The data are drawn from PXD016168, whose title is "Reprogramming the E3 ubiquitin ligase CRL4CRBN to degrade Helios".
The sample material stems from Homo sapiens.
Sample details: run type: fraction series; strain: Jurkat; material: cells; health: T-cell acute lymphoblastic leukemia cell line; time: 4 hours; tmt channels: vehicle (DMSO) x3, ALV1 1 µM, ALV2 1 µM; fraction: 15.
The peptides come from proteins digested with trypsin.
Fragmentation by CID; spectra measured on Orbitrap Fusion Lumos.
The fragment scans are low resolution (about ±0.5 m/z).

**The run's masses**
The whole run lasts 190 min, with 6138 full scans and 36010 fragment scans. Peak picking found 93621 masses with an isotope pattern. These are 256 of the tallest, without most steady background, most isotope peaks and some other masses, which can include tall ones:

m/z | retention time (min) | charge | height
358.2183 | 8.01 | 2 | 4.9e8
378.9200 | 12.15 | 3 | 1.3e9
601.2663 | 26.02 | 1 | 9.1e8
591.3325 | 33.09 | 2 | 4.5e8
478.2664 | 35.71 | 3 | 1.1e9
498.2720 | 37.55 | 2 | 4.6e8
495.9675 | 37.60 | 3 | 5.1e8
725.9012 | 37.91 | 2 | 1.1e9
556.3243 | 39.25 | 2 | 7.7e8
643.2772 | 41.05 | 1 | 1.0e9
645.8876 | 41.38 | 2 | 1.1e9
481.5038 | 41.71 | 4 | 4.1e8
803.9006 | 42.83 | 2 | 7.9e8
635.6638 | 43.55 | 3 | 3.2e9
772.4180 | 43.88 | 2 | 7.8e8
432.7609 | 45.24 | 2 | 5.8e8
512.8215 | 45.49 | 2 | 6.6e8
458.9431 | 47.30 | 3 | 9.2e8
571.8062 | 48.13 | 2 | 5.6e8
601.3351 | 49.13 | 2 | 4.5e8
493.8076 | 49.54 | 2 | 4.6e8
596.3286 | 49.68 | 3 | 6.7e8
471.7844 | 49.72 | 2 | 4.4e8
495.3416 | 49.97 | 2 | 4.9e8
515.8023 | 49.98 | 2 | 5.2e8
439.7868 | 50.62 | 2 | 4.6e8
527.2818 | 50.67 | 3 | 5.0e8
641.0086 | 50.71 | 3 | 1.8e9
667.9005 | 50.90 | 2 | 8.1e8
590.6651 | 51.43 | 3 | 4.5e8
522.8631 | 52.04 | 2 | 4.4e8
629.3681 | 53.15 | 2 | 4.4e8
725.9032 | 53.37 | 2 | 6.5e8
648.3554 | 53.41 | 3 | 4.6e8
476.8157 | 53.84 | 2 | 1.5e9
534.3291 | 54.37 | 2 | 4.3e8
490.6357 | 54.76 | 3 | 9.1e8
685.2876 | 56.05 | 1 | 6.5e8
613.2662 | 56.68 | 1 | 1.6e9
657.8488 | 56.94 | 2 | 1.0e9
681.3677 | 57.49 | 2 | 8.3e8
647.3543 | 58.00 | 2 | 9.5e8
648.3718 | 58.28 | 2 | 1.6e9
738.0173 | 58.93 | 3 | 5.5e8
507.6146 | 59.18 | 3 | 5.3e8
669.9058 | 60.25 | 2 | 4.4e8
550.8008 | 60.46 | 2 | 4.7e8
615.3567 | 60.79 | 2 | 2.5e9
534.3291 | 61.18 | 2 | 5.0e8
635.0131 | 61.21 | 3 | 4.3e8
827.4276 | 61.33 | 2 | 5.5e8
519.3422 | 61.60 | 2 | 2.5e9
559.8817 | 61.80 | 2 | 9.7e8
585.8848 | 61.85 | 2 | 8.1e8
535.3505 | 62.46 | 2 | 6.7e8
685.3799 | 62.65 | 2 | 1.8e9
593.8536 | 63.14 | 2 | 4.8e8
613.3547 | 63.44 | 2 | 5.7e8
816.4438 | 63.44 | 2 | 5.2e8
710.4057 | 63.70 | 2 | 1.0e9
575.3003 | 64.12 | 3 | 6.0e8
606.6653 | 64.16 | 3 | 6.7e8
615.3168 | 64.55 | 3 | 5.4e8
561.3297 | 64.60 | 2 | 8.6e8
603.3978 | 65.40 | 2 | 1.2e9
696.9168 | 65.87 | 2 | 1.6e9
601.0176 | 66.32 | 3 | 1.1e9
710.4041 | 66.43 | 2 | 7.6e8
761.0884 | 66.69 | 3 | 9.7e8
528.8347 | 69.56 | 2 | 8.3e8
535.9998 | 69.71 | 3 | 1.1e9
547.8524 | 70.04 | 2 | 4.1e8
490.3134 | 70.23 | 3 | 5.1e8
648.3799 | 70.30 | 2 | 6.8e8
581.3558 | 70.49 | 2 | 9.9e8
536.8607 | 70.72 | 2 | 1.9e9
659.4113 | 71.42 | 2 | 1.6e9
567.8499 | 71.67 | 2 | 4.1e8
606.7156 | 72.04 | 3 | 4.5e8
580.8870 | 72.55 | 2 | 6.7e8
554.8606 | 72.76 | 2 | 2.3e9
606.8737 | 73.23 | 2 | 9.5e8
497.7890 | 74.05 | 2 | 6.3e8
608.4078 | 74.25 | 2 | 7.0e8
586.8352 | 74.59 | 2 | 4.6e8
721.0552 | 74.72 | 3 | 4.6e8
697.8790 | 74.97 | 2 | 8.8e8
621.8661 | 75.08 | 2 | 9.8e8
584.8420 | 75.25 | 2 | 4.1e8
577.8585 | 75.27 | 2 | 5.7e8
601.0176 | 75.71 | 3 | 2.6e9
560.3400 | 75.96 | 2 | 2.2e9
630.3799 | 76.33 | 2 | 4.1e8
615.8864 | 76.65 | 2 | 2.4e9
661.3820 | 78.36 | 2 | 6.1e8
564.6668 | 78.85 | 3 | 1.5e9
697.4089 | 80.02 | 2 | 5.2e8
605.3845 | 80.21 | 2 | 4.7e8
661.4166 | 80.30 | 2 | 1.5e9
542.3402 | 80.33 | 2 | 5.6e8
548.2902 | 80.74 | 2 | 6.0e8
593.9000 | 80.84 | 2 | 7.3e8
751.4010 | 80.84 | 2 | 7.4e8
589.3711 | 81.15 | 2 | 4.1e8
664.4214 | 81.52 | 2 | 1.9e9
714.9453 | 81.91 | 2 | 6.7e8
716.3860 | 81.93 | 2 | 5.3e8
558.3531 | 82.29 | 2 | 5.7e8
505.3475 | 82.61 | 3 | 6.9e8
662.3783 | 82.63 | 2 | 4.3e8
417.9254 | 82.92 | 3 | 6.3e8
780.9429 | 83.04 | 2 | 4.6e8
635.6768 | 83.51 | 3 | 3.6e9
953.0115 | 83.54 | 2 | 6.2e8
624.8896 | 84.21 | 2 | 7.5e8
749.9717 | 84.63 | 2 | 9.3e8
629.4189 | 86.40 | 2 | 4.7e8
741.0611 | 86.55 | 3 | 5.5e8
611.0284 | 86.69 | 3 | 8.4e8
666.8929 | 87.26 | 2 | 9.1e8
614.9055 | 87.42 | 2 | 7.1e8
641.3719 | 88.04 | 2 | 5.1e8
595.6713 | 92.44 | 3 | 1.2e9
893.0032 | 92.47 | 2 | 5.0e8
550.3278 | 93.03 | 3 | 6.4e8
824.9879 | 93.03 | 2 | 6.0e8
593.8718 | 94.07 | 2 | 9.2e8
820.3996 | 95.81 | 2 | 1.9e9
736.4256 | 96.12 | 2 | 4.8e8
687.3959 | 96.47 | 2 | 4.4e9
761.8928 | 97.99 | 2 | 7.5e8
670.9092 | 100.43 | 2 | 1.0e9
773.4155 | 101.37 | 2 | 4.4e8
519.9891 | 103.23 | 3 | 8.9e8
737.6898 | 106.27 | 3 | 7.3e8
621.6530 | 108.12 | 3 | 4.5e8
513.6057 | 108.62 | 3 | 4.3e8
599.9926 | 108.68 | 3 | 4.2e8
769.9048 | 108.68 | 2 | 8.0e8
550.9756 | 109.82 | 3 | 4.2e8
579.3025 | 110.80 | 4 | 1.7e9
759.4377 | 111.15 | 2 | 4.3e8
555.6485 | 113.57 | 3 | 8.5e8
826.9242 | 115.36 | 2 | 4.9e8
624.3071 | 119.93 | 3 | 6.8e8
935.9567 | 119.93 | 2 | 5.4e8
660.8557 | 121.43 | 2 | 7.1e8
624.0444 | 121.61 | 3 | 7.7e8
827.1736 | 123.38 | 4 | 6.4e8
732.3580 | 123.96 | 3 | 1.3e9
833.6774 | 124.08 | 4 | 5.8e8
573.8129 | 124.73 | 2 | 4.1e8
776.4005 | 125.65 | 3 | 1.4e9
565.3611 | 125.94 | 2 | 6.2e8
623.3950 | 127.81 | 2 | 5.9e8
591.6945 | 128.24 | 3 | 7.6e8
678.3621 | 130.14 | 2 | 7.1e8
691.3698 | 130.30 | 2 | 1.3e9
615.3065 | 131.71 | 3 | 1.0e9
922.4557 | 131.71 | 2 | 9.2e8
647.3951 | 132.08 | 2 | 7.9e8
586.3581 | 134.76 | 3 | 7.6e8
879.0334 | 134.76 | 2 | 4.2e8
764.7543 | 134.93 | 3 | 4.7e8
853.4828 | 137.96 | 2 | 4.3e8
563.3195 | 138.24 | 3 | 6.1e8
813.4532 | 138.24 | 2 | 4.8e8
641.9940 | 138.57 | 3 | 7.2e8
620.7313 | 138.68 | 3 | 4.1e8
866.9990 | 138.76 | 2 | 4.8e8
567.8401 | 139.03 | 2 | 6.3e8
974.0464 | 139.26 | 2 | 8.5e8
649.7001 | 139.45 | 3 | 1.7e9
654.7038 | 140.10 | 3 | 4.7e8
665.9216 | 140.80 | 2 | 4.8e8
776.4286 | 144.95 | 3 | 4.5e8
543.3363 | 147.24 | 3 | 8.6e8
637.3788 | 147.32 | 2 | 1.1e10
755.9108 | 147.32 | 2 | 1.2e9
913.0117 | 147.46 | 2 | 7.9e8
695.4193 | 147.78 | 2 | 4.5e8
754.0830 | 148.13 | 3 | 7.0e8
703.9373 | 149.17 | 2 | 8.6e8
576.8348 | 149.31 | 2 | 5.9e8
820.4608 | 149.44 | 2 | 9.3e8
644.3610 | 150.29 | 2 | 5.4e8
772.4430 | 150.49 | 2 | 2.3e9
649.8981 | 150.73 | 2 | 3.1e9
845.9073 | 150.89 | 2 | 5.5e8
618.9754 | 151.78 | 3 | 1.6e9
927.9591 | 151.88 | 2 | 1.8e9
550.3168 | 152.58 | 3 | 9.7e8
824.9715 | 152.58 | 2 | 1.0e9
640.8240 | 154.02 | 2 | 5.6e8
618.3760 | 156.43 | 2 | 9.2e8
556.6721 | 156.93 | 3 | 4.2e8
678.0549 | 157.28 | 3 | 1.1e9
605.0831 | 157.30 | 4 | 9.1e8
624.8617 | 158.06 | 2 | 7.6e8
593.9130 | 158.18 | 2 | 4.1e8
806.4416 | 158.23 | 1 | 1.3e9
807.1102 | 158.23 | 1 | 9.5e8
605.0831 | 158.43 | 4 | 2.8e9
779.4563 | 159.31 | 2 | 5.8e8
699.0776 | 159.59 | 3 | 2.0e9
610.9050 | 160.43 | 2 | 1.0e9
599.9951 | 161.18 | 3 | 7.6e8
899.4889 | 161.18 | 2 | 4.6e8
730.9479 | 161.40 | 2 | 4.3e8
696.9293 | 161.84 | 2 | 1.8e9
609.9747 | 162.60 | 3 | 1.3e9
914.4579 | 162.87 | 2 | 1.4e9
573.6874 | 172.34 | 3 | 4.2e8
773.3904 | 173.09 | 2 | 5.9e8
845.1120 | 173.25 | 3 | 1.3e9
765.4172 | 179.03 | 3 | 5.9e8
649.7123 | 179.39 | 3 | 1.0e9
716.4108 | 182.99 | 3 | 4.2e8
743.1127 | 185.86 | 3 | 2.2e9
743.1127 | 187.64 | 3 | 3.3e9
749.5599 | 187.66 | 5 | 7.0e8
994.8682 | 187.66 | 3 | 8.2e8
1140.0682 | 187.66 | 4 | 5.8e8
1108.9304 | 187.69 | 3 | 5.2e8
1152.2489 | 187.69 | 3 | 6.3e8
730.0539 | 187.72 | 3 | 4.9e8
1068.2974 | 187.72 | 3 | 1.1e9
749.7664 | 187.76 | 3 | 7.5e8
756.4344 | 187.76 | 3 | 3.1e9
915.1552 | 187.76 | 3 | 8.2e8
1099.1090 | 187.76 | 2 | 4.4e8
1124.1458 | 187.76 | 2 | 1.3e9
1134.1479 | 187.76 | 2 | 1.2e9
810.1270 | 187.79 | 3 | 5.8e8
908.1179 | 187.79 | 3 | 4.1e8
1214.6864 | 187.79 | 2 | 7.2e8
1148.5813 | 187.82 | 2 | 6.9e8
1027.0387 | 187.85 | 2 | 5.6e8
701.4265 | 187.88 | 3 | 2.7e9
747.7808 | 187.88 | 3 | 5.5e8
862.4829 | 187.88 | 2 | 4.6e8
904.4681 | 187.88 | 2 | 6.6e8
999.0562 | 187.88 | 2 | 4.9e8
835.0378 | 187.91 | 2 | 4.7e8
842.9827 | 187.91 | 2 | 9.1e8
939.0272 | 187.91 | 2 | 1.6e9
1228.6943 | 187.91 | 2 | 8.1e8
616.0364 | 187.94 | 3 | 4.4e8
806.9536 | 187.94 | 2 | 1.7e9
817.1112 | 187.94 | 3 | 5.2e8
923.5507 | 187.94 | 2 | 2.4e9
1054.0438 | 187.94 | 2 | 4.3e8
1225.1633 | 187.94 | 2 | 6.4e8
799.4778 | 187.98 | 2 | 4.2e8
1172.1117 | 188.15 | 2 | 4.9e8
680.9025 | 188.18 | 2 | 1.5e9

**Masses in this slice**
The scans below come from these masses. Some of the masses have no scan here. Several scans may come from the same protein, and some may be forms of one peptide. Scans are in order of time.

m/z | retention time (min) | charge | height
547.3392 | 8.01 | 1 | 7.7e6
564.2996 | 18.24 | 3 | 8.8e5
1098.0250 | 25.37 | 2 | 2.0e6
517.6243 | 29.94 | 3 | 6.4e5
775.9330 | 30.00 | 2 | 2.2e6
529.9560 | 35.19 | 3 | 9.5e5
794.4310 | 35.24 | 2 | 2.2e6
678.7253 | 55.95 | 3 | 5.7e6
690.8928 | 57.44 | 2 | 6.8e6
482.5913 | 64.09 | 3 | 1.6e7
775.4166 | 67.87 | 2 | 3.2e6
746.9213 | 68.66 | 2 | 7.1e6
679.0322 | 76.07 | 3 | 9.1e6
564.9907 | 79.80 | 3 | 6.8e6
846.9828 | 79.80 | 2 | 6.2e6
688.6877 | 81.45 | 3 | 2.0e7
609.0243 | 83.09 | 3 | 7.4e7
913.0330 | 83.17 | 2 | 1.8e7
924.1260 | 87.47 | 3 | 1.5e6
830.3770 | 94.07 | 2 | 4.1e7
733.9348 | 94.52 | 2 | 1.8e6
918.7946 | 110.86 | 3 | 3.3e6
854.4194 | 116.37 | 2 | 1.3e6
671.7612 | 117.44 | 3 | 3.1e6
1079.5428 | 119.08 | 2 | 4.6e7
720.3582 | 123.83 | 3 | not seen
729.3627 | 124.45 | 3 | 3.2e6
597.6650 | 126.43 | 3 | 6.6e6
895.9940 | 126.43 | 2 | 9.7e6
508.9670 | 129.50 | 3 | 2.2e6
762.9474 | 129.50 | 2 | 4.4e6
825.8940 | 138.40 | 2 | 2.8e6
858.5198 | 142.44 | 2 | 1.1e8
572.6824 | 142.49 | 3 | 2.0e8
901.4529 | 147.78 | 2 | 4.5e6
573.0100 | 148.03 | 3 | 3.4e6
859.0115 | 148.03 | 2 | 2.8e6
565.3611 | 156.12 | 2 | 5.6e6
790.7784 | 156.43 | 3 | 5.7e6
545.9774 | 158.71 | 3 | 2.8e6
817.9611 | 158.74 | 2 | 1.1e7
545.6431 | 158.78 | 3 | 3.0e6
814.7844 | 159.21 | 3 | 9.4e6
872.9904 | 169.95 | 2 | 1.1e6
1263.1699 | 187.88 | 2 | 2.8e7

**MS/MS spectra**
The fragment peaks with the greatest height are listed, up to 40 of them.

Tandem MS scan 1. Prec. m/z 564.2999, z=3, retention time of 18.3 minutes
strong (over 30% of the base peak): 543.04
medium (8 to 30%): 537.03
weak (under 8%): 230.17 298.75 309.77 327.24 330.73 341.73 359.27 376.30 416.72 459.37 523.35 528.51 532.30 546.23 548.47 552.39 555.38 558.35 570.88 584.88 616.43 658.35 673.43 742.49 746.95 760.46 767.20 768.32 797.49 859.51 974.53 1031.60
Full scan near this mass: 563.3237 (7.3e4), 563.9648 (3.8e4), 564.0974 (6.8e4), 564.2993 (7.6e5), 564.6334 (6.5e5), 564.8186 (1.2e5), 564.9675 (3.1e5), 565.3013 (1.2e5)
Peak assignments:
mz,ion
376.30,y(1)
416.72,y(5)^2+
523.35,y(2)
558.35,parent-H2O^3+
584.88,b(10)^2+
616.43,b(4)
673.43,b(5)
760.46,b(6)
859.51,b(7)
974.53,b(8)
1031.60,b(9)
Best candidate: (tmt)-EGTVGSVDGHM(ox)K(tmt)
How sure: 0.99
Source protein: DNA-directed RNA polymerase III subunit RPC6 (POLR3F, Q9H1D9)

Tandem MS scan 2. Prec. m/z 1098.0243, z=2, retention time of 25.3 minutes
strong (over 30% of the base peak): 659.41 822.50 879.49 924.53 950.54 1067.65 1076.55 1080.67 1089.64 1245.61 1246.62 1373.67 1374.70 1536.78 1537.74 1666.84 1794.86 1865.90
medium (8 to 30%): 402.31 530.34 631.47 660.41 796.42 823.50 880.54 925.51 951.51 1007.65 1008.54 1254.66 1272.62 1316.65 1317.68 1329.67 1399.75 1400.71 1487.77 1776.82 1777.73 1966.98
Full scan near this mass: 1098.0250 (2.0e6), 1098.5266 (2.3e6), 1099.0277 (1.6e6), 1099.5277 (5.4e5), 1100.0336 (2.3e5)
Peak assignments: none
Best candidate: unidentified

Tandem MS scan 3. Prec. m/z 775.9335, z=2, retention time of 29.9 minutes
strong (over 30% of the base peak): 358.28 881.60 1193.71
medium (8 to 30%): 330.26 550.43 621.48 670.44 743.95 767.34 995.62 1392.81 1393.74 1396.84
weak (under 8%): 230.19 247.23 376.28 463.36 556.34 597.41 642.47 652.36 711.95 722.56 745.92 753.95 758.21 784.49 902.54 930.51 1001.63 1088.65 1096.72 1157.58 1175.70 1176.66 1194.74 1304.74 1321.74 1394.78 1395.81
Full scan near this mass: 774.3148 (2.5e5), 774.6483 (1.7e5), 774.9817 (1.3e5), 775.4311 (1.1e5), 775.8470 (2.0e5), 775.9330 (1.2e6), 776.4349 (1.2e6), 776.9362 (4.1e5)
Peak assignments:
mz,ion
330.26,a(1)
358.28,b(1)
376.28,y(1)
463.36,y(2)
550.43,y(3)
556.34,b(3)
597.41,y(9)^2+
621.48,y(4)
642.47,a(4)
652.36,b(4)-H2O
670.44,b(4)
784.49,y(5)
881.60,y(6)
902.54,a(6)
930.51,b(6)
995.62,y(7)
1001.63,b(7)
1088.65,b(8)
1096.72,y(8)
1157.58,b(9)-H2O
1193.71,y(9)
1194.74,y(9) isotope
Best candidate: (tmt)-QPTNPYASSK(tmt)
How sure: 0.99
Source protein: dTDP-D-glucose 4,6-dehydratase (TGDS, O95455)

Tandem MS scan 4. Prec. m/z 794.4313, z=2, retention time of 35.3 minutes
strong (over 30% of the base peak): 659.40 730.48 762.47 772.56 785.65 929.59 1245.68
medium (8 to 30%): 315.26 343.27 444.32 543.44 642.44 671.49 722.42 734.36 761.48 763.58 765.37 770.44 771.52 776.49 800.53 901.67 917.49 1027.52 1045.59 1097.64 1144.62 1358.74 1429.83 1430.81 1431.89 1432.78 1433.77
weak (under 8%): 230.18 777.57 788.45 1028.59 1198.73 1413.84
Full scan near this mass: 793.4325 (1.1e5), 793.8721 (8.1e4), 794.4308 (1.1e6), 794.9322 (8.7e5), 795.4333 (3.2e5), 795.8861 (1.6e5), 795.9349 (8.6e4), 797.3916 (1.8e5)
Peak assignments:
mz,ion
315.26,a(1)
343.27,b(1)
444.32,b(2)
543.44,b(3)
642.44,y(6)-NH3
659.40,y(6)
671.49,b(4)
770.44,y(7)-H2O
771.52,y(7)-H2O isotope
772.56,a(5)
785.65,parent-H2O^2+
788.45,y(7)
800.53,b(5)
917.49,y(8)
929.59,b(6)
1027.52,y(9)-H2O
1045.59,y(9)
1097.64,b(8)
1144.62,y(10)
1198.73,b(9)
1245.68,y(11)
1413.84,b(11)
Best candidate: (tmt)-LTVQEEPATTNR
How sure: 0.99
Source protein: Glutathione S-transferase C-terminal domain-containing protein (GSTCD, Q8NEC7)

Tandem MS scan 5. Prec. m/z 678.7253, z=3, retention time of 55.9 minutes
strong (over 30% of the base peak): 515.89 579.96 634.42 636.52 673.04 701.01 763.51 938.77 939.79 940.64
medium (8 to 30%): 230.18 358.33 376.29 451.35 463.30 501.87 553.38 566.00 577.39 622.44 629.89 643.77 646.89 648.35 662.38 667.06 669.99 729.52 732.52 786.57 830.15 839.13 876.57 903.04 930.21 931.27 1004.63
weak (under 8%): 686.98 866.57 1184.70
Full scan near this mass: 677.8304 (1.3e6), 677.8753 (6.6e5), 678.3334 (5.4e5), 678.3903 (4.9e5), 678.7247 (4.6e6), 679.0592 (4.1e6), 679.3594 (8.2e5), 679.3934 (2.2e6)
Peak assignments:
mz,ion
376.29,y(1)
451.35,b(3)^2+
463.30,y(2)
515.89,b(4)^2+
577.39,y(3)
579.96,b(5)^2+
634.42,y(4)
636.52,b(6)^2+
673.04,parent-H2O^3+
701.01,b(7)^2+
729.52,b(8)^2+
763.51,y(5)
786.57,b(9)^2+
830.15,b(10)^2+ or y(10)-H2O^2+
839.13,y(10)^2+
876.57,y(6)
1004.63,y(7)
Best candidate: (tmt)-QK(tmt)WEQIEGNSK(tmt)
How sure: 0.99
Source protein: Polypeptide N-acetylgalactosaminyltransferase 2 (GALNT2, Q10471)

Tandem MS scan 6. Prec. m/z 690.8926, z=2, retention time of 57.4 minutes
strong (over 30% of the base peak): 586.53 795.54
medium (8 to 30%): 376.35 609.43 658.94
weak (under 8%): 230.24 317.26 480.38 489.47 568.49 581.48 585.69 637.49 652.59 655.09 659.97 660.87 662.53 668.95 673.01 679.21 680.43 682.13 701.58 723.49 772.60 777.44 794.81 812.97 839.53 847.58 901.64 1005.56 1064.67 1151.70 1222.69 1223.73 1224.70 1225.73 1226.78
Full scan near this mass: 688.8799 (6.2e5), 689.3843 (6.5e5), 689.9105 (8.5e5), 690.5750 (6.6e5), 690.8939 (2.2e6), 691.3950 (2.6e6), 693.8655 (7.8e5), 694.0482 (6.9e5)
Peak assignments:
mz,ion
317.26,b(1)
376.35,y(1)
480.38,b(2)
489.47,y(2)
568.49,y(3)-H2O
586.53,y(3)
609.43,b(3)
680.43,b(4)
682.13,parent-H2O^2+
772.60,y(5)
777.44,b(5)-H2O
795.54,b(5)
901.64,y(6)
1005.56,b(7)
1064.67,y(7)
Best candidate: (tmt)-SYEADPLK(tmt)
How sure: 0.99
Source protein: Glutathione S-transferase C-terminal domain-containing protein (GSTCD, Q8NEC7)

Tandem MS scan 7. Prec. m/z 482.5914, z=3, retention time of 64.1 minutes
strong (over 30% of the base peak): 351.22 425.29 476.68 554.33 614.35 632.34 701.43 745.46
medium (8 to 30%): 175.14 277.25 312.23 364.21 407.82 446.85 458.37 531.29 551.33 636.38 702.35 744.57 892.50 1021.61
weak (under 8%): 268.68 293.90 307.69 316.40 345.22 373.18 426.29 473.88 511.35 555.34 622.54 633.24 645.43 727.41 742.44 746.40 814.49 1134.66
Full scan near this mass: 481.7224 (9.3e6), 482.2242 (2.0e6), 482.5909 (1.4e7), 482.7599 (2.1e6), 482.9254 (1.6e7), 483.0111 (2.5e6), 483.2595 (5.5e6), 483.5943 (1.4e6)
Peak assignments:
mz,ion
175.14,y(1)
312.23,y(2)
345.22,b(1)
351.22,y(5)^2+
364.21,b(5)-H2O^2+
373.18,b(5)^2+
407.82,y(6)^2+
425.29,y(3)
426.29,y(3) isotope
446.85,b(6)^2+
458.37,y(7)^2+
476.68,parent-H2O^3+
511.35,b(7)^2+
531.29,b(3)
551.33,y(9)^2+
554.33,y(4)
555.34,y(4) isotope
614.35,b(4)-H2O
632.34,b(4)
633.24,b(4) isotope
636.38,b(9)^2+
701.43,y(5)
702.35,y(5) isotope
727.41,b(5)-H2O
745.46,b(5)
746.40,b(5) isotope
814.49,y(6)
892.50,b(6)
1021.61,b(7)
1134.66,b(8)
Best candidate: (tmt)-N(deam)GETLFELHR
How sure: 0.99
Source protein: Serine protease FAM111A (FAM111A, Q96PZ2)

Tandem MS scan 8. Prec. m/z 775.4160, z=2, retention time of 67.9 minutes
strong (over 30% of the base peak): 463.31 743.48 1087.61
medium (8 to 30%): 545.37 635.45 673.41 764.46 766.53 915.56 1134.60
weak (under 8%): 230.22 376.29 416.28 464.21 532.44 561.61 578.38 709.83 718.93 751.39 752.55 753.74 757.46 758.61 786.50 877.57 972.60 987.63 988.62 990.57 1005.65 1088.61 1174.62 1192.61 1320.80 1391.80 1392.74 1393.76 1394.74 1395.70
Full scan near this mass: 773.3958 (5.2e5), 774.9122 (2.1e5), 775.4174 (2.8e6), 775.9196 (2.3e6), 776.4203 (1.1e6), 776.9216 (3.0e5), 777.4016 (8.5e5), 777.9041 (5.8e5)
Peak assignments:
mz,ion
376.29,y(1)
416.28,b(1)
463.31,y(2)
464.21,y(2) isotope
545.37,b(2)
578.38,y(3)
635.45,y(4)
673.41,b(3)
764.46,y(5)
766.53,parent-H2O^2+
786.50,b(4)
877.57,y(6)
915.56,b(5)
972.60,b(6)
987.63,y(7)-H2O
988.62,y(7)-NH3
1005.65,y(7)
1087.61,b(7)
1088.61,b(7) isotope
1134.60,y(8)
1174.62,b(8)
Best candidate: (tmt)-WEQIEGN(deam)SK(tmt)
How sure: 0.99
Source protein: Polypeptide N-acetylgalactosaminyltransferase 2 (GALNT2, Q10471)

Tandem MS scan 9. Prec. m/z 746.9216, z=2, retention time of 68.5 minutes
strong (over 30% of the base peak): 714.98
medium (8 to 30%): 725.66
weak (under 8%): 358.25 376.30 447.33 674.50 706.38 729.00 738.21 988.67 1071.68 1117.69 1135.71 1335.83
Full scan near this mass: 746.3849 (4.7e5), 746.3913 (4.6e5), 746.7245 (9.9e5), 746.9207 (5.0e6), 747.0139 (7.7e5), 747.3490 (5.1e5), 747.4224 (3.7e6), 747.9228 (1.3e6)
Peak assignments:
mz,ion
376.30,y(1)
447.33,y(2)
738.21,parent-H2O^2+
988.67,y(6)
1135.71,y(7)
Best candidate: (tmt)-QM(ox)WQNLAK(tmt)
How sure: 0.90
Source protein: Marginal zone B- and B1-cell-specific protein (MZB1, Q8WU39)

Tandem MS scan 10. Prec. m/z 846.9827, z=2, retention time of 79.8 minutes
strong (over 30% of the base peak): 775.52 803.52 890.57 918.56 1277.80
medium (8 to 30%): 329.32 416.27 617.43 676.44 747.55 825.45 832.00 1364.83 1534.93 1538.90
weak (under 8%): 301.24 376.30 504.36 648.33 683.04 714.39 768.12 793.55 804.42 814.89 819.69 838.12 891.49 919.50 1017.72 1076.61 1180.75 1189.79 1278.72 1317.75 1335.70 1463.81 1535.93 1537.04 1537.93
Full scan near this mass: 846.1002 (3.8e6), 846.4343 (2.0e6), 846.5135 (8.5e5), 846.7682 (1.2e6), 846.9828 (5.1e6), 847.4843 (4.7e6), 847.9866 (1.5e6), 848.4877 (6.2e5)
Peak assignments:
mz,ion
301.24,a(1)
329.32,b(1)
376.30,y(1)
416.27,b(2)
504.36,y(2)
617.43,y(3)
648.33,a(4)
676.44,b(4)
683.04,y(10)^2+
747.55,a(5)
775.52,b(5)
803.52,y(5)
804.42,y(5) isotope
838.12,parent-H2O^2+
890.57,b(6)
891.49,b(6) isotope
918.56,y(6)
919.50,y(6) isotope
1017.72,y(7)
1076.61,b(8)
1180.75,y(8)
1189.79,b(9)
1277.80,y(9)
1278.72,y(9) isotope
1317.75,b(10)
1364.83,y(10)
Best candidate: (tmt)-VSPYVN(deam)GEIQK(tmt)
How sure: 0.99
Source protein: Interferon-induced 35 kDa protein (IFI35, P80217)

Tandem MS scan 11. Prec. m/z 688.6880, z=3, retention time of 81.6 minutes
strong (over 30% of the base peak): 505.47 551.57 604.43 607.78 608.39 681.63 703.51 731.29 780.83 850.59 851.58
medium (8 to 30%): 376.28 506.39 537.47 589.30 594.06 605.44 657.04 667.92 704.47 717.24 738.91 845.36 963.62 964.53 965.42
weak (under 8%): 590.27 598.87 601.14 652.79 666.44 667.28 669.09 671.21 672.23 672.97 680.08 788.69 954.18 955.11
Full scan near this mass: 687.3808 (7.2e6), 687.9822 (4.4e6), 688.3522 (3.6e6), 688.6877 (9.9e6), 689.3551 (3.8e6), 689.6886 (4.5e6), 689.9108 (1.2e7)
Peak assignments:
mz,ion
376.28,y(1)
505.47,y(2)
506.39,y(2) isotope
589.30,b(3)
590.27,b(3) isotope
598.87,b(9)-H2O^2+
604.43,y(3)
605.44,y(3) isotope
607.78,b(9)^2+
681.63,b(10)^2+
703.51,y(4)
704.47,y(4) isotope
731.29,b(11)^2+
780.83,b(12)^2+
845.36,b(13)^2+
850.59,y(5)
963.62,y(6)
964.53,b(7)
965.42,b(7) isotope
Best candidate: (tmt)-DEDSAGC(cam)HLFVVEK(tmt)
How sure: 0.99
Source protein: Inhibitor of Bruton tyrosine kinase (IBTK, Q9P2D0)

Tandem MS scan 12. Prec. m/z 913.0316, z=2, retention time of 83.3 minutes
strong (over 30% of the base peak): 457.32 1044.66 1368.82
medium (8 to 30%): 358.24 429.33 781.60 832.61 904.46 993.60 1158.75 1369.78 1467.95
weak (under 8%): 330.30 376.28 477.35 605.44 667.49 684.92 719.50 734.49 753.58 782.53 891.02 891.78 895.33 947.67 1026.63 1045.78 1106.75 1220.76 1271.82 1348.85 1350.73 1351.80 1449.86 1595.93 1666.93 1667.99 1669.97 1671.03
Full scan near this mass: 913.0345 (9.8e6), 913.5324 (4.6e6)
Peak assignments:
mz,ion
330.30,a(1)
358.24,b(1)
376.28,y(1)
429.33,a(2)
457.32,b(2)
477.35,y(2)
605.44,y(3)
667.49,b(4)
684.92,y(10)^2+
719.50,y(4)
734.49,y(11)^2+
753.58,a(5)
781.60,b(5)
782.53,b(5) isotope
832.61,y(5)
947.67,y(6)
993.60,b(7)
1026.63,y(7)-H2O
1044.66,y(7)
1045.78,y(7) isotope
1106.75,b(8)
1158.75,y(8)
1220.76,b(9)
1271.82,y(9)
1348.85,b(10)
1350.73,y(10)-H2O
1351.80,y(10)-NH3
1368.82,y(10)
1369.78,y(10) isotope
1467.95,y(11)
Best candidate: (tmt)-QVPLNPDLNQTK(tmt)
How sure: 0.99
Source protein: Polycomb protein SUZ12 (SUZ12, Q15022)

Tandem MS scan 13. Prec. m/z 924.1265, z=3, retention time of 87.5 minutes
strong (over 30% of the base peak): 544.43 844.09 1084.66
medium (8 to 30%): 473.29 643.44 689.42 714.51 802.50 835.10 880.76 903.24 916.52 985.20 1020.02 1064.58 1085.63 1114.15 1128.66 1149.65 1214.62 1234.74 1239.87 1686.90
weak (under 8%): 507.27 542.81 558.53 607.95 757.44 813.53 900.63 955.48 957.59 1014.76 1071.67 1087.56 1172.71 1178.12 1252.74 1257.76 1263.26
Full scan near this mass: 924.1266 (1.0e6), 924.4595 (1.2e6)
Peak assignments:
mz,ion
473.29,y(5)
542.81,b(9)^2+
544.43,y(6)
643.44,y(7)
689.42,b(5)
714.51,y(8)
757.44,b(13)^2+
802.50,b(6)
813.53,y(9)
835.10,y(19)-H2O^2+
844.09,y(19)^2+
900.63,y(10)
916.52,b(7)
957.59,y(11)
985.20,y(22)^2+
1014.76,y(12)
1020.02,b(20)-H2O^2+
1064.58,b(21)^2+
1071.67,y(13)
1084.66,b(9)
1085.63,b(9) isotope
1114.15,b(22)^2+
1128.66,y(14)
1149.65,b(23)^2+
1178.12,b(24)^2+
1234.74,b(11)-H2O or b(25)^2+
1252.74,b(11)
1257.76,y(15)
1263.26,b(26)^2+
1686.90,y(19)
Best candidate: (tmt)-SAADDINPAPANM(ox)EGGGGSVAVAGLGAR
How sure: 0.99
Source protein: Conserved oligomeric Golgi complex subunit 5 (COG5, Q9UP83)

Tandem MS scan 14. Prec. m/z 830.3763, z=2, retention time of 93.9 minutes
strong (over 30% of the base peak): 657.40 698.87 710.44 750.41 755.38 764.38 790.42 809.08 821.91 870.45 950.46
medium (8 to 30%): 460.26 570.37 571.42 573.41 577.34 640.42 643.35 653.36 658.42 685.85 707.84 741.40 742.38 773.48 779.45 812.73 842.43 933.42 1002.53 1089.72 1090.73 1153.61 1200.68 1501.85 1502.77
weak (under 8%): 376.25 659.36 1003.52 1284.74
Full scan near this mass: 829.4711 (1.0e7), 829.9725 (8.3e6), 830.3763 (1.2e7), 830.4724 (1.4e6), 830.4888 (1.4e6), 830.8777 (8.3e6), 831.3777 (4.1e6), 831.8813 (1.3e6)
Peak assignments:
mz,ion
460.26,b(2)
573.41,b(3)
577.34,b(7)^2+
657.40,b(8)^2+
707.84,b(9)^2+
710.44,b(4)
764.38,b(10)^2+
773.48,y(6)-NH3
790.42,y(6)
842.43,a(5)
870.45,b(5)
933.42,y(7)-NH3
950.46,y(7)
1153.61,b(7)
1200.68,y(9)
Best candidate: (tmt)-DDLHC(cam)PWC(cam)TLN
How sure: 0.99
Source protein: Polycomb protein SUZ12 (SUZ12, Q15022)

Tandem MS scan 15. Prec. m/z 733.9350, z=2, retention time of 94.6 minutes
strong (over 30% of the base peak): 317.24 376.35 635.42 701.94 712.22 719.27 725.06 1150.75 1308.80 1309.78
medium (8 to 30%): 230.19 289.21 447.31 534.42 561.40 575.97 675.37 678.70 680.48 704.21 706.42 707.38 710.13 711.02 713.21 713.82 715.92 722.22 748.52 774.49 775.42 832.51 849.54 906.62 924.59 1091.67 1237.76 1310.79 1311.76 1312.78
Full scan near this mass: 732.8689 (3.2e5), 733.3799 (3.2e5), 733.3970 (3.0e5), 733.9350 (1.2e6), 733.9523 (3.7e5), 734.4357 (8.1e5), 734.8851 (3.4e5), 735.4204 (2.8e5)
Peak assignments:
mz,ion
289.21,a(1)
317.24,b(1)
376.35,y(1)
447.31,y(2)
534.42,y(3)
561.40,b(3)
575.97,y(9)^2+
635.42,y(4)
725.06,parent-H2O^2+
748.52,y(5)
832.51,b(6)
849.54,y(6)
906.62,y(7)
1091.67,b(9)
1150.75,y(9)
Best candidate: (tmt)-SPFGTITSAK(tmt)
How sure: 0.99
Source protein: Polyadenylate-binding protein 1 (PABPC1, P11940) (or a close relative)

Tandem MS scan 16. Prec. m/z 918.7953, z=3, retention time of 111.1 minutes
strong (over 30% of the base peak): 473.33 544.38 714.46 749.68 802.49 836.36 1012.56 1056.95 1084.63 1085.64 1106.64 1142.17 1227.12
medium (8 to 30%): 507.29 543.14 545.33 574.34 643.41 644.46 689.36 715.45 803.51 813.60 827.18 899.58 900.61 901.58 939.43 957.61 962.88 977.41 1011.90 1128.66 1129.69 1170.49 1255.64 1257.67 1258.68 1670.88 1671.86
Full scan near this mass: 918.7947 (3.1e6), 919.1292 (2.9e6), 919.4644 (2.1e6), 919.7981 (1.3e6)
Compared with scan 13, the neutral mass is about 15.99 Da lighter. The peaks in common include scan 13's y(6), y(7), y(8), y(9), y(10), y(11), y(14) and y(15). Moved by the same mass, divided by the ion's charge: scan 13's b(21)^2+ to 1056.95, b(24)^2+ to 1170.49, y(19) to 1670.88, y(19)^2+ to 836.36, y(22)^2+ to 977.41.
Peak assignments:
mz,ion
473.33,y(5)
507.29,b(8)^2+
544.38,y(6)
545.33,y(6) isotope
574.34,b(4)
643.41,y(7)
644.46,y(7) isotope
689.36,b(5)
714.46,y(8)
715.45,y(8) isotope
802.49,b(6)
803.51,b(6) isotope
813.60,y(9)
827.18,y(19)-H2O^2+
836.36,y(19)^2+
899.58,b(17)^2+
900.61,y(10)
957.61,y(11)
977.41,y(22)^2+
1056.95,b(21)^2+
1084.63,b(9)
1085.64,b(9) isotope
1128.66,y(14)
1129.69,y(14) isotope
1170.49,b(24)^2+
1257.67,y(15)
1258.68,y(15) isotope
1670.88,y(19)
Best candidate: (tmt)-SAADDINPAPANMEGGGGSVAVAGLGAR
How sure: 0.99
Source protein: Conserved oligomeric Golgi complex subunit 5 (COG5, Q9UP83)

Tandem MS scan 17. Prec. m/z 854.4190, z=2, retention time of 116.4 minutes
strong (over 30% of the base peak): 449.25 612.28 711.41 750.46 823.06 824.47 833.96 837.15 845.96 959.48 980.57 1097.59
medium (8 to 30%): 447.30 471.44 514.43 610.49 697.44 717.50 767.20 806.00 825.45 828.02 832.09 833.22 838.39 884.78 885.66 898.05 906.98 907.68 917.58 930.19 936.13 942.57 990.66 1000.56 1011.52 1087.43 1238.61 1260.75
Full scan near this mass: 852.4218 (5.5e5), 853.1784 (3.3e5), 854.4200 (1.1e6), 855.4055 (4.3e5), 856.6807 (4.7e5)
Peak assignments: none
Best candidate: no peptide assigned

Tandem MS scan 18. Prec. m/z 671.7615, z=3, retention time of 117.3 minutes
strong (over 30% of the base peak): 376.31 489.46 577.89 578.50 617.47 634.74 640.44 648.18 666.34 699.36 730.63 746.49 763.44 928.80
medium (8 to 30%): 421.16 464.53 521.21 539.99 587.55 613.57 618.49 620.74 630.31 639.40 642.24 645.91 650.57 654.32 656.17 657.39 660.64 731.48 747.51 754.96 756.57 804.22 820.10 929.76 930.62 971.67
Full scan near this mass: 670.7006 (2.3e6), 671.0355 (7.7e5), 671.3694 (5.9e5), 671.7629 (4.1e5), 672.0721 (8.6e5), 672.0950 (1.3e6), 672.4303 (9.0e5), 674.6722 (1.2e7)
Peak assignments:
mz,ion
376.31,y(1)
464.53,b(5)^2+
489.46,y(2)
521.21,b(6)^2+
577.89,b(7)^2+
587.55,b(1) or y(8)^2+
617.47,y(3)
634.74,b(8)^2+
699.36,b(9)^2+
746.49,y(4)
747.51,y(4) isotope
763.44,b(10)^2+
Best candidate: (tmt)-K(tmt)PVGSLNIEQLK(tmt)
How sure: 0.99
Source protein: Cytoskeleton-associated protein 2-like (CKAP2L, Q8IYA6)

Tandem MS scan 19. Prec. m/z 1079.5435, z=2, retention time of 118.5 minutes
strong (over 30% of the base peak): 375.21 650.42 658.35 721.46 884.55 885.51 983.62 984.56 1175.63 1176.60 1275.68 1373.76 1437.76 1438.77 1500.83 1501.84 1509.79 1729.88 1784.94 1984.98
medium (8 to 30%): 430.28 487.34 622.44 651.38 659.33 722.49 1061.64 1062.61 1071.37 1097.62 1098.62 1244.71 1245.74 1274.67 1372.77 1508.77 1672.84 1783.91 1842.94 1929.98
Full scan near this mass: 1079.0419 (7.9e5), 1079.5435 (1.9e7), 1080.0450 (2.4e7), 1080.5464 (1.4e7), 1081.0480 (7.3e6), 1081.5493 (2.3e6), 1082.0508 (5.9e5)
Peak assignments:
mz,ion
375.21,y(3)
430.28,b(2)
487.34,b(3)
622.44,a(4)
650.42,b(4)
651.38,b(4) isotope
658.35,y(6)
659.33,y(6) isotope
721.46,b(5)
722.49,b(5) isotope
884.55,b(6)
983.62,b(7)
984.56,b(7) isotope
1061.64,y(9)
1071.37,parent-NH3^2+
1097.62,b(8)
1175.63,y(10)
1244.71,b(9)
1274.67,y(11)
1372.77,b(10)
1437.76,y(12)
1500.83,b(11)
1508.77,y(13)
1783.91,b(14)
Best candidate: (tmt)-SLGYAYVNFQQPADAER
How sure: 0.99
Source protein: Polyadenylate-binding protein 1 (PABPC1, P11940) (or a close relative)

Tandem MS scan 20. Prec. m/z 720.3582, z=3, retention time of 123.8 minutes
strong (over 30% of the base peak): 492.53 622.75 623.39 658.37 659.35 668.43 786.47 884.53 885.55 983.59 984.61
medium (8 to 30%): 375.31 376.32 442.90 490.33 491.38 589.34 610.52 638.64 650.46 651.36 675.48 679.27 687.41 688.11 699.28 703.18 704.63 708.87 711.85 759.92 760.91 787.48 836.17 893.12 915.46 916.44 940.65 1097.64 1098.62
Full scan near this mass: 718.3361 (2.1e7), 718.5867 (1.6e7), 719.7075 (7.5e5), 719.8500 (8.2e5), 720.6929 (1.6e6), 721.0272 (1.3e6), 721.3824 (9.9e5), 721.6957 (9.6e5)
Against scan 19, the neutral mass is about 0.98 Da heavier. The peaks in common include scan 19's b(4), b(6), b(7), b(8), y(3) and y(6).
Peak assignments:
mz,ion
375.31,y(3)
442.90,b(6)^2+
490.33,y(4)
492.53,b(7)^2+
622.75,b(9)^2+
638.64,y(11)^2+
650.46,b(4)
658.37,y(6)
687.41,b(10)^2+
786.47,y(7)
884.53,b(6)
893.12,b(14)^2+
915.46,y(8)
916.44,y(8) isotope
983.59,b(7)
1097.64,b(8)
Best candidate: (tmt)-SLGYAYVNFQ(deam)QPADAER
How sure: 0.65
Next best: (tmt)-SLGYAYVN(deam)FQQPADAER (confidence 0.20); (tmt)-SLGYAYVNFQQ(deam)PADAER (confidence 0.10)
Same sequence; the site is what is uncertain.
Source protein: Polyadenylate-binding protein 1 (PABPC1, P11940) (or a close relative)

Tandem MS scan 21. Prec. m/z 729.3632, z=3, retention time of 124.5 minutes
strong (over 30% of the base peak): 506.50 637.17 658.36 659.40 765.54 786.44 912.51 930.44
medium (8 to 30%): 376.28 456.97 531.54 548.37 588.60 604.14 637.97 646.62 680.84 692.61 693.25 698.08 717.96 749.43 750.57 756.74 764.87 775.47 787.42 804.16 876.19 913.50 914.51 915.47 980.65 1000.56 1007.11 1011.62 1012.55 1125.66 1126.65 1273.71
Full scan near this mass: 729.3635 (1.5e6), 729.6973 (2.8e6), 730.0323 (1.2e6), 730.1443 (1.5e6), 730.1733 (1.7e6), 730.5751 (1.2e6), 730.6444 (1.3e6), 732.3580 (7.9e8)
Peak assignments:
mz,ion
506.50,b(7)^2+
531.54,y(9)^2+
588.60,y(10)^2+
637.17,b(9)^2+
658.36,y(6)
659.40,y(6) isotope
749.43,b(5)
764.87,b(11)^2+
786.44,y(7)
787.42,y(7) isotope
912.51,b(6)
913.50,b(6) isotope
914.51,y(8)
915.47,y(8) isotope
1011.62,b(7)
1125.66,b(8)
Best candidate: (tmt)-S(fo)LGYAYVNFQQPADAER
How sure: 0.35
Source protein: Polyadenylate-binding protein 1 (PABPC1, P11940) (or a close relative), if the peptide is right

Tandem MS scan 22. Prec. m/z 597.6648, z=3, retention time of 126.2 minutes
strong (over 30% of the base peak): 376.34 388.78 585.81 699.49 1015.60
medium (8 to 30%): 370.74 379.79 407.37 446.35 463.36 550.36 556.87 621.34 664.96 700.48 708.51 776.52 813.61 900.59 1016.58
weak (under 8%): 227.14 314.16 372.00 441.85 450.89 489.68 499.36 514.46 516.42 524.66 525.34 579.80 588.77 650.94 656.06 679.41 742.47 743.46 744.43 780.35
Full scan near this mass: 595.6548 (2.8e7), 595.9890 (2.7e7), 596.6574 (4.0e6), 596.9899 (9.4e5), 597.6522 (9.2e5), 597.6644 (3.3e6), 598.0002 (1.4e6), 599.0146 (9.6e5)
Peak assignments:
mz,ion
376.34,y(1)
388.78,y(5)^2+
407.37,b(5)^2+
441.85,b(6)-H2O^2+
446.35,y(6)^2+ or y(2)-NH3
450.89,b(6)^2+
463.36,y(2)
489.68,y(7)^2+
499.36,b(7)-H2O^2+
550.36,y(3)
556.87,b(8)^2+
621.34,b(9)^2+
656.06,b(10)-H2O^2+
664.96,b(10)^2+
679.41,y(4)
699.49,b(11)-H2O^2+
708.51,b(11)^2+
776.52,y(5)
813.61,b(5)
900.59,b(6)
1015.60,b(7)
1016.58,b(7) isotope
Best candidate: (tmt)-LLDELSDPESSK(tmt)
How sure: 0.99
Source protein: DmX-like protein 2 (DMXL2, Q8TDJ6)

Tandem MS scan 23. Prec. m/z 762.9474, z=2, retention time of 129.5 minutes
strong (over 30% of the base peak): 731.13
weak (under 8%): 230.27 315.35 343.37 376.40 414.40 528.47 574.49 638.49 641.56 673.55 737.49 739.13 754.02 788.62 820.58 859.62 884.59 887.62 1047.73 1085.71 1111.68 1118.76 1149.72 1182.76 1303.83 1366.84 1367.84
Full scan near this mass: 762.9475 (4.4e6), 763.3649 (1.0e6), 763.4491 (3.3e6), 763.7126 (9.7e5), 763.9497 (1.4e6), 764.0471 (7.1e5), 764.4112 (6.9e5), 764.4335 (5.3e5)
Peak assignments:
mz,ion
315.35,a(1)
343.37,b(1)
376.40,y(1)
414.40,b(2)
528.47,b(4)
638.49,y(3)
641.56,b(5)
737.49,y(4)
788.62,b(6)
887.62,b(7)
1111.68,y(8)
1149.72,b(9)
1182.76,y(9)
Best candidate: (tmt)-IAGGLFVM(ox)DK(tmt)
How sure: 0.99
Source protein: Polypeptide N-acetylgalactosaminyltransferase 2 (GALNT2, Q10471)

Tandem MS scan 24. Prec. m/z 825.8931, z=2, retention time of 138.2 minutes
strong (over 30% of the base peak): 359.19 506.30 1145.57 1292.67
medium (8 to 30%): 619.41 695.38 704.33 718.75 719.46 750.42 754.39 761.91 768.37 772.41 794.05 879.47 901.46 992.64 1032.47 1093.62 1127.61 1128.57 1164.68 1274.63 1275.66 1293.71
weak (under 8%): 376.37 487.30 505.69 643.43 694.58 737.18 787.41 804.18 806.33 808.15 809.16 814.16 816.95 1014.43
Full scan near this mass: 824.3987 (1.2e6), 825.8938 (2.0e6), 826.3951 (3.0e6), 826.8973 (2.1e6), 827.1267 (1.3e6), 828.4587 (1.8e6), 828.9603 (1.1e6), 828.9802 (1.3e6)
Peak assignments:
mz,ion
359.19,y(3)
487.30,b(4)
506.30,y(4)
619.41,y(5)
750.42,y(6)
754.39,b(7)-H2O
772.41,b(7)
816.95,parent-H2O^2+
879.47,y(7)
901.46,b(8)
992.64,y(8)
1014.43,b(9)-H2O
1032.47,b(9)
1093.62,y(9)
1127.61,b(10)-H2O
1145.57,b(10)
1164.68,y(10)
1274.63,b(11)-H2O
1275.66,y(11)-H2O or b(11)-NH3
1292.67,b(11)
1293.71,y(11)
Best candidate: NDQEATLEMLFPSR
How sure: 0.99
Source protein: Mitogen-activated protein kinase kinase kinase kinase 1 (MAP4K1, Q92918)

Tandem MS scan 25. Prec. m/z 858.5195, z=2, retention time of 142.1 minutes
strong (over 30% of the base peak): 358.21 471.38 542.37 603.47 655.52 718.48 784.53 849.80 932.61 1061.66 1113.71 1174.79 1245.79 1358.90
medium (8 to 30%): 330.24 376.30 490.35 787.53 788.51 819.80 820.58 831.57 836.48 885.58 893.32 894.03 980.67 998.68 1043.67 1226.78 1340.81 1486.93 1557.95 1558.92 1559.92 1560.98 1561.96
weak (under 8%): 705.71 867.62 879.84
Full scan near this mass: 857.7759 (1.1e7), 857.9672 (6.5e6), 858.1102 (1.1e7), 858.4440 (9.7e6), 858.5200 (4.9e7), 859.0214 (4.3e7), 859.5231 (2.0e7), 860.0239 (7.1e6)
Peak assignments:
mz,ion
330.24,a(1)
358.21,b(1)
376.30,y(1)
471.38,b(2)
490.35,y(2)
542.37,b(3)
603.47,y(3)
655.52,b(4)
718.48,y(4)
784.53,b(5)
831.57,y(5)
849.80,parent-H2O^2+
867.62,b(6)-H2O
885.58,b(6)
932.61,y(6)
980.67,b(7)-H2O
998.68,b(7)
1043.67,y(7)-H2O
1061.66,y(7)
1113.71,b(8)
1174.79,y(8)
1226.78,b(9)
1245.79,y(9)
1340.81,b(10)
1358.90,y(10)
Best candidate: (tmt)-QLALETIDINK(tmt)
How sure: 0.99
Source protein: Splicing factor 3A subunit 2 (SF3A2, Q15428)

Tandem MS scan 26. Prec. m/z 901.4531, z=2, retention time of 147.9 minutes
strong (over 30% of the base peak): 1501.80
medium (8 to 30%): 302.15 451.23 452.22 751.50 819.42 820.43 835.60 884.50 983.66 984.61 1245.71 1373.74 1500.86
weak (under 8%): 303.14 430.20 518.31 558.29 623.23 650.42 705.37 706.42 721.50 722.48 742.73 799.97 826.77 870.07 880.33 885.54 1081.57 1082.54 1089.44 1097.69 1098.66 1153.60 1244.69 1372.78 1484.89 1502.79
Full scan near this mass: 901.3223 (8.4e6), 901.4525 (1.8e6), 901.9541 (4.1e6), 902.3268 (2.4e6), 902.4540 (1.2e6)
Relative to scan 19, this peptide measures about 356.18 Da lighter. Shared peaks include scan 19's b(4), b(5), b(6), b(7), b(8), b(9), b(10) and b(11). Shifted by that mass: scan 19's y(6) to 302.15 (y(3) here), y(9) to 705.37 (y(6) here), y(10) to 819.42 (y(7) here), y(12) to 1081.57 (y(9) here).
Peak assignments:
mz,ion
302.15,y(3)
430.20,y(4)
558.29,y(5)
650.42,b(4)
705.37,y(6)
706.42,y(6) isotope
721.50,b(5)
819.42,y(7)
884.50,b(6)
983.66,b(7)
1081.57,y(9)
1097.69,b(8)
1244.69,b(9)
1372.78,b(10)
1500.86,b(11)
Best candidate: (tmt)-SLGYAYVNFQQPAD
How sure: 0.99
Source protein: Polyadenylate-binding protein 1 (PABPC1, P11940) (or a close relative)

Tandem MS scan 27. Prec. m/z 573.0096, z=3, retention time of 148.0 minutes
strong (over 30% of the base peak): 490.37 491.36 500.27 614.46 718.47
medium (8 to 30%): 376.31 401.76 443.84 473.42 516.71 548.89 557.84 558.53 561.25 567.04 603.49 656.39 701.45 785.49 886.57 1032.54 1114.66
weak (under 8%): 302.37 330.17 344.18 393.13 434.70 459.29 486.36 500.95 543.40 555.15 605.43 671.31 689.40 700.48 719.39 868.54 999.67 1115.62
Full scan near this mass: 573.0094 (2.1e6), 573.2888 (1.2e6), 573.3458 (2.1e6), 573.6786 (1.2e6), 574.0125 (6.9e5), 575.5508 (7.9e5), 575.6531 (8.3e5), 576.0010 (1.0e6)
Against scan 25, the neutral mass is about 0.98 Da heavier. The peaks in common include that scan's y(1), y(2), y(3) and y(4).
Peak assignments:
mz,ion
302.37,y(3)^2+
376.31,y(1)
434.70,b(6)-H2O^2+
443.84,b(6)^2+
473.42,y(2)-NH3
490.37,y(2)
500.27,b(7)^2+
543.40,b(3)
548.89,b(8)-H2O^2+
557.84,b(8)^2+
567.04,parent-H2O^3+
603.49,y(3)
605.43,b(9)-H2O^2+
614.46,b(9)^2+
656.39,b(4)
700.48,y(4)-H2O
701.45,y(4)-NH3
718.47,y(4)
719.39,y(4) isotope
785.49,b(5)
868.54,b(6)-H2O
886.57,b(6)
999.67,b(7)
1114.66,b(8)
1115.62,b(8) isotope
Best candidate: (tmt)-Q(deam)LALETIDINK(tmt)
How sure: 0.95
Source protein: Splicing factor 3A subunit 2 (SF3A2, Q15428)

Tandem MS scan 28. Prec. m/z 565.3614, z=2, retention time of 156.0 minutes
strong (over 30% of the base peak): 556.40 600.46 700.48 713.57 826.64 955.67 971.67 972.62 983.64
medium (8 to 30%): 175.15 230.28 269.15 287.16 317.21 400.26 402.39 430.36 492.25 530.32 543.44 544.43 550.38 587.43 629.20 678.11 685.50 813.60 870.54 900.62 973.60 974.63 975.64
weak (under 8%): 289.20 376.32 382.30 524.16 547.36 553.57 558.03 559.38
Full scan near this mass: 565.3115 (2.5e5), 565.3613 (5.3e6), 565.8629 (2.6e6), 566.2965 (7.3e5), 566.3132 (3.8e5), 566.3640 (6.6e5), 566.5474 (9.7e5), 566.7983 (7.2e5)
Peak assignments:
mz,ion
175.15,y(1)
287.16,y(2)-NH3
289.20,a(1)
317.21,b(1)
400.26,y(3)-NH3
402.39,a(2)
430.36,b(2)
530.32,y(4)
543.44,b(3)
556.40,parent-H2O^2+
587.43,y(5)
600.46,b(4)
685.50,a(5)
700.48,y(6)
713.57,b(5)
813.60,y(7)
826.64,b(6)
955.67,b(7)
Best candidate: (tmt)-SILGLLER
How sure: 0.99
Source protein: Mitogen-activated protein kinase kinase kinase kinase 1 (MAP4K1, Q92918)

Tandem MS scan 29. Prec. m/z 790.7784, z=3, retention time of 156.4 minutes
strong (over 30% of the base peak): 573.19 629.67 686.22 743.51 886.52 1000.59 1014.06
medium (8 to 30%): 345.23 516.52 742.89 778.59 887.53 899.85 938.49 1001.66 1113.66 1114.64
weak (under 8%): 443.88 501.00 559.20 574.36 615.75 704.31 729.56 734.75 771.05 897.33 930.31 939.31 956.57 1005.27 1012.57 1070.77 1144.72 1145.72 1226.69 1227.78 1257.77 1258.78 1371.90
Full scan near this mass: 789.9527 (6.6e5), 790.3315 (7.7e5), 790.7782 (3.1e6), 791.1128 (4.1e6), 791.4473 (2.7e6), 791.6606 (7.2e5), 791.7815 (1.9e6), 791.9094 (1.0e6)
Peak assignments:
mz,ion
345.23,y(3)
443.88,y(8)^2+
501.00,y(9)^2+
516.52,b(7)^2+
573.19,b(8)^2+ or y(5)
629.67,b(9)^2+
686.22,b(10)^2+
742.89,b(11)^2+
886.52,y(8)
887.53,y(8) isotope
899.85,b(14)^2+
1000.59,y(9)
1113.66,y(10)
1144.72,b(8)
1226.69,y(11)
1257.77,b(9)
Best candidate: (tmt)-RETTVSQLLINPTDLDIGR
How sure: 0.90
Source protein: Kin of IRRE-like protein 1 (KIRREL1, Q96J84)

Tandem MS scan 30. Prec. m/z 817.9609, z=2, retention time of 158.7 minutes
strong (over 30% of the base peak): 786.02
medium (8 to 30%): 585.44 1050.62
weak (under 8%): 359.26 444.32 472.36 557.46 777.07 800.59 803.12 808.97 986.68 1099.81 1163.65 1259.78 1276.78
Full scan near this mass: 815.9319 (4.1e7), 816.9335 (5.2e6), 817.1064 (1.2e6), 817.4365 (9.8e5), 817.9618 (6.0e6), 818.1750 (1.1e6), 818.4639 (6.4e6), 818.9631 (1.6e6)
Peak assignments:
mz,ion
359.26,b(1)
444.32,a(2)
472.36,b(2)
557.46,a(3)
585.44,b(3)
1050.62,y(10)
1259.78,y(12)-NH3
1276.78,y(12)
Best candidate: (tmt)-ELLPGSVM(ox)LGFAR
How sure: 0.90
Source protein: Interferon-induced 35 kDa protein (IFI35, P80217)

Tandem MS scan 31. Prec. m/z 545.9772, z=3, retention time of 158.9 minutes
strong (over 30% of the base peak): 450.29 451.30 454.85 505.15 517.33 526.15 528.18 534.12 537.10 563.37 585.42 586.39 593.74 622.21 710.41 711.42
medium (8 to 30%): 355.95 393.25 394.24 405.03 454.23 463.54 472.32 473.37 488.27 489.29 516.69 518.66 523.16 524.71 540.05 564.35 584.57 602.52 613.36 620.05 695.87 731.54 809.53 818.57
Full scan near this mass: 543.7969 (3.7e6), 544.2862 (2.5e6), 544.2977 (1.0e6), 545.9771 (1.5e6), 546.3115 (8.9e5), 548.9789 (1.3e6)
Peak assignments:
mz,ion
355.95,y(6)^2+
393.25,y(3)
450.29,y(4)
454.23,b(2)-H2O or b(7)-H2O^2+
463.54,b(7)^2+
472.32,b(2)
526.15,y(10)^2+
537.10,b(8)^2+
563.37,y(5)
584.57,b(9)-H2O^2+
585.42,b(3)
593.74,b(9)^2+
622.21,b(10)^2+
710.41,y(6)
809.53,y(7)
Best candidate: (tmt)-ELLPGSVM(ox)LGFAR picked at isotope +1
How sure: 0.99
Source protein: Interferon-induced 35 kDa protein (IFI35, P80217)

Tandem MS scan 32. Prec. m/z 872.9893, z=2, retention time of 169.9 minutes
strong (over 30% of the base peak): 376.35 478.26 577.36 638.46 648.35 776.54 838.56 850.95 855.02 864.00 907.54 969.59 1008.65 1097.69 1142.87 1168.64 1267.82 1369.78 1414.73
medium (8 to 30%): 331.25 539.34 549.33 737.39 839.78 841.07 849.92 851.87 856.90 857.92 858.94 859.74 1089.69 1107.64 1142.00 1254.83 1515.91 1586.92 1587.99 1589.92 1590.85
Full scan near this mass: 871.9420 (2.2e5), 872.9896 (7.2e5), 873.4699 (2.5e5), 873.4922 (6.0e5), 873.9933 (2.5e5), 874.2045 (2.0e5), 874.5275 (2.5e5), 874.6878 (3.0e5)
Peak assignments:
mz,ion
331.25,b(1)
376.35,y(1)
478.26,b(2)
549.33,a(3) or y(7)^2+
577.36,b(3)
638.46,y(3)
648.35,b(4)
737.39,y(4)
776.54,b(5)
838.56,y(5)
864.00,parent-H2O^2+
907.54,b(6)
969.59,y(6)
1008.65,b(7)
1089.69,b(8)-H2O
1097.69,y(7)
1107.64,b(8)
1168.64,y(8)
1254.83,b(9)
1267.82,y(9)
1369.78,b(10)
1414.73,y(10)
Best candidate: (tmt)-TFVAQMTVFDK(tmt)
How sure: 0.99
Source protein: Polycomb protein SUZ12 (SUZ12, Q15022)

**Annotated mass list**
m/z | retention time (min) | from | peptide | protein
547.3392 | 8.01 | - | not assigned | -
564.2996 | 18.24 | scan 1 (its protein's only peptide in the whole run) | (tmt)-EGTVGSVDGHM(ox)K(tmt) | POLR3F (rests on one peptide)
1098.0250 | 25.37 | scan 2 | not assigned | -
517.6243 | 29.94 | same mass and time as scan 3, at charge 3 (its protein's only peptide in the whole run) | (tmt)-QPTNPYASSK(tmt) | TGDS (rests on one peptide)
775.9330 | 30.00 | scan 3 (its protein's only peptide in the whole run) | (tmt)-QPTNPYASSK(tmt) | TGDS (rests on one peptide)
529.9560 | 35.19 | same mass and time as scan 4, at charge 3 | (tmt)-LTVQEEPATTNR | GSTCD
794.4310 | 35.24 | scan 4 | (tmt)-LTVQEEPATTNR | GSTCD
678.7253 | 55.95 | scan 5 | (tmt)-QK(tmt)WEQIEGNSK(tmt) | GALNT2
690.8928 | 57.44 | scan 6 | (tmt)-SYEADPLK(tmt) | GSTCD
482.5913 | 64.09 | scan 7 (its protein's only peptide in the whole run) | (tmt)-N(deam)GETLFELHR | FAM111A (rests on one peptide)
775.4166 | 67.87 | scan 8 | (tmt)-WEQIEGN(deam)SK(tmt) | GALNT2
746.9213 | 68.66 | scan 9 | (tmt)-QM(ox)WQNLAK(tmt) | MZB1
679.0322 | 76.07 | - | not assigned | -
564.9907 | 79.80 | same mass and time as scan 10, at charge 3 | (tmt)-VSPYVN(deam)GEIQK(tmt) | IFI35
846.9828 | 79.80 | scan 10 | (tmt)-VSPYVN(deam)GEIQK(tmt) | IFI35
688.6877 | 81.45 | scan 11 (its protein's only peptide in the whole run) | (tmt)-DEDSAGC(cam)HLFVVEK(tmt) | IBTK (rests on one peptide)
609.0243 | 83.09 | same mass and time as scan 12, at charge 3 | (tmt)-QVPLNPDLNQTK(tmt) | SUZ12
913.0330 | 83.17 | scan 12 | (tmt)-QVPLNPDLNQTK(tmt) | SUZ12
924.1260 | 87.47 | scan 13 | (tmt)-SAADDINPAPANM(ox)EGGGGSVAVAGLGAR | COG5
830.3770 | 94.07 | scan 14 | (tmt)-DDLHC(cam)PWC(cam)TLN | SUZ12
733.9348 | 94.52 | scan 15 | (tmt)-SPFGTITSAK(tmt) | PABPC1 (or a close relative)
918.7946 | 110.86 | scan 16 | (tmt)-SAADDINPAPANMEGGGGSVAVAGLGAR | COG5
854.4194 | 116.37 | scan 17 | not assigned | -
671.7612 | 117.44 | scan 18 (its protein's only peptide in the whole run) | (tmt)-K(tmt)PVGSLNIEQLK(tmt) | CKAP2L (rests on one peptide)
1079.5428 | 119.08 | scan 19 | (tmt)-SLGYAYVNFQQPADAER | PABPC1 (or a close relative)
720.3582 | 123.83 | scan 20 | (tmt)-SLGYAYVNFQ(deam)QPADAER (site uncertain) | PABPC1 (or a close relative)
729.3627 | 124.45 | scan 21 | (tmt)-S(fo)LGYAYVNFQQPADAER (only a guess) | PABPC1 (or a close relative), if the peptide is right
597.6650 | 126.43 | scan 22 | (tmt)-LLDELSDPESSK(tmt) | DMXL2
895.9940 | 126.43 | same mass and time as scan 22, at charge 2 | (tmt)-LLDELSDPESSK(tmt) | DMXL2
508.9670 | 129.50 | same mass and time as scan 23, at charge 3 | (tmt)-IAGGLFVM(ox)DK(tmt) | GALNT2
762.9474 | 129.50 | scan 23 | (tmt)-IAGGLFVM(ox)DK(tmt) | GALNT2
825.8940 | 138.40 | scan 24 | NDQEATLEMLFPSR | MAP4K1
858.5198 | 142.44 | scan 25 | (tmt)-QLALETIDINK(tmt) | SF3A2
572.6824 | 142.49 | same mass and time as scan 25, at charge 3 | (tmt)-QLALETIDINK(tmt) | SF3A2
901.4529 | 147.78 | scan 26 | (tmt)-SLGYAYVNFQQPAD | PABPC1 (or a close relative)
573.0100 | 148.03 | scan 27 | (tmt)-Q(deam)LALETIDINK(tmt) | SF3A2
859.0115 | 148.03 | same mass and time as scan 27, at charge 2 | (tmt)-Q(deam)LALETIDINK(tmt) | SF3A2
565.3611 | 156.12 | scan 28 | (tmt)-SILGLLER | MAP4K1
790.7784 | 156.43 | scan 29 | (tmt)-RETTVSQLLINPTDLDIGR | KIRREL1
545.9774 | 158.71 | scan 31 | (tmt)-ELLPGSVM(ox)LGFAR picked at isotope +1 | IFI35
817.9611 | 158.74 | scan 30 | (tmt)-ELLPGSVM(ox)LGFAR | IFI35
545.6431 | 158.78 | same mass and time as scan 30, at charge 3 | (tmt)-ELLPGSVM(ox)LGFAR | IFI35
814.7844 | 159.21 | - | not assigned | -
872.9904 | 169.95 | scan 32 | (tmt)-TFVAQMTVFDK(tmt) | SUZ12
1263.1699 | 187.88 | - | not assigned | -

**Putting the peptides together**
- Scans 4 and 6: 2 peptides of Glutathione S-transferase C-terminal domain-containing protein (GSTCD, Q8NEC7). These scans cover residues 116-123 and 246-257 of its 633 residues.
- Scans 5, 8 and 23: 3 peptides of Polypeptide N-acetylgalactosaminyltransferase 2 (GALNT2, Q10471). These scans cover residues 306-315 and 520-530 of its 571 residues.
- Scans 10, 30 and 31: 2 peptides of Interferon-induced 35 kDa protein (IFI35, P80217). These scans cover residues 173-185 and 211-221 of its 286 residues.
- Scans 12, 14 and 32: 3 peptides of Polycomb protein SUZ12 (SUZ12, Q15022). These scans cover residues 212-223, 294-304 and 446-456 of its 739 residues.
- Scans 15, 19, 20 and 26: 3 peptides of Polyadenylate-binding protein 1 (PABPC1, P11940). These scans cover residues 51-67 and 315-324 of its 636 residues. Each could also come from a close relative. Scan 21 may belong here too.
- Scans 24 and 28: 2 peptides of Mitogen-activated protein kinase kinase kinase kinase 1 (MAP4K1, Q92918). These scans cover residues 528-541 and 566-573 of its 833 residues.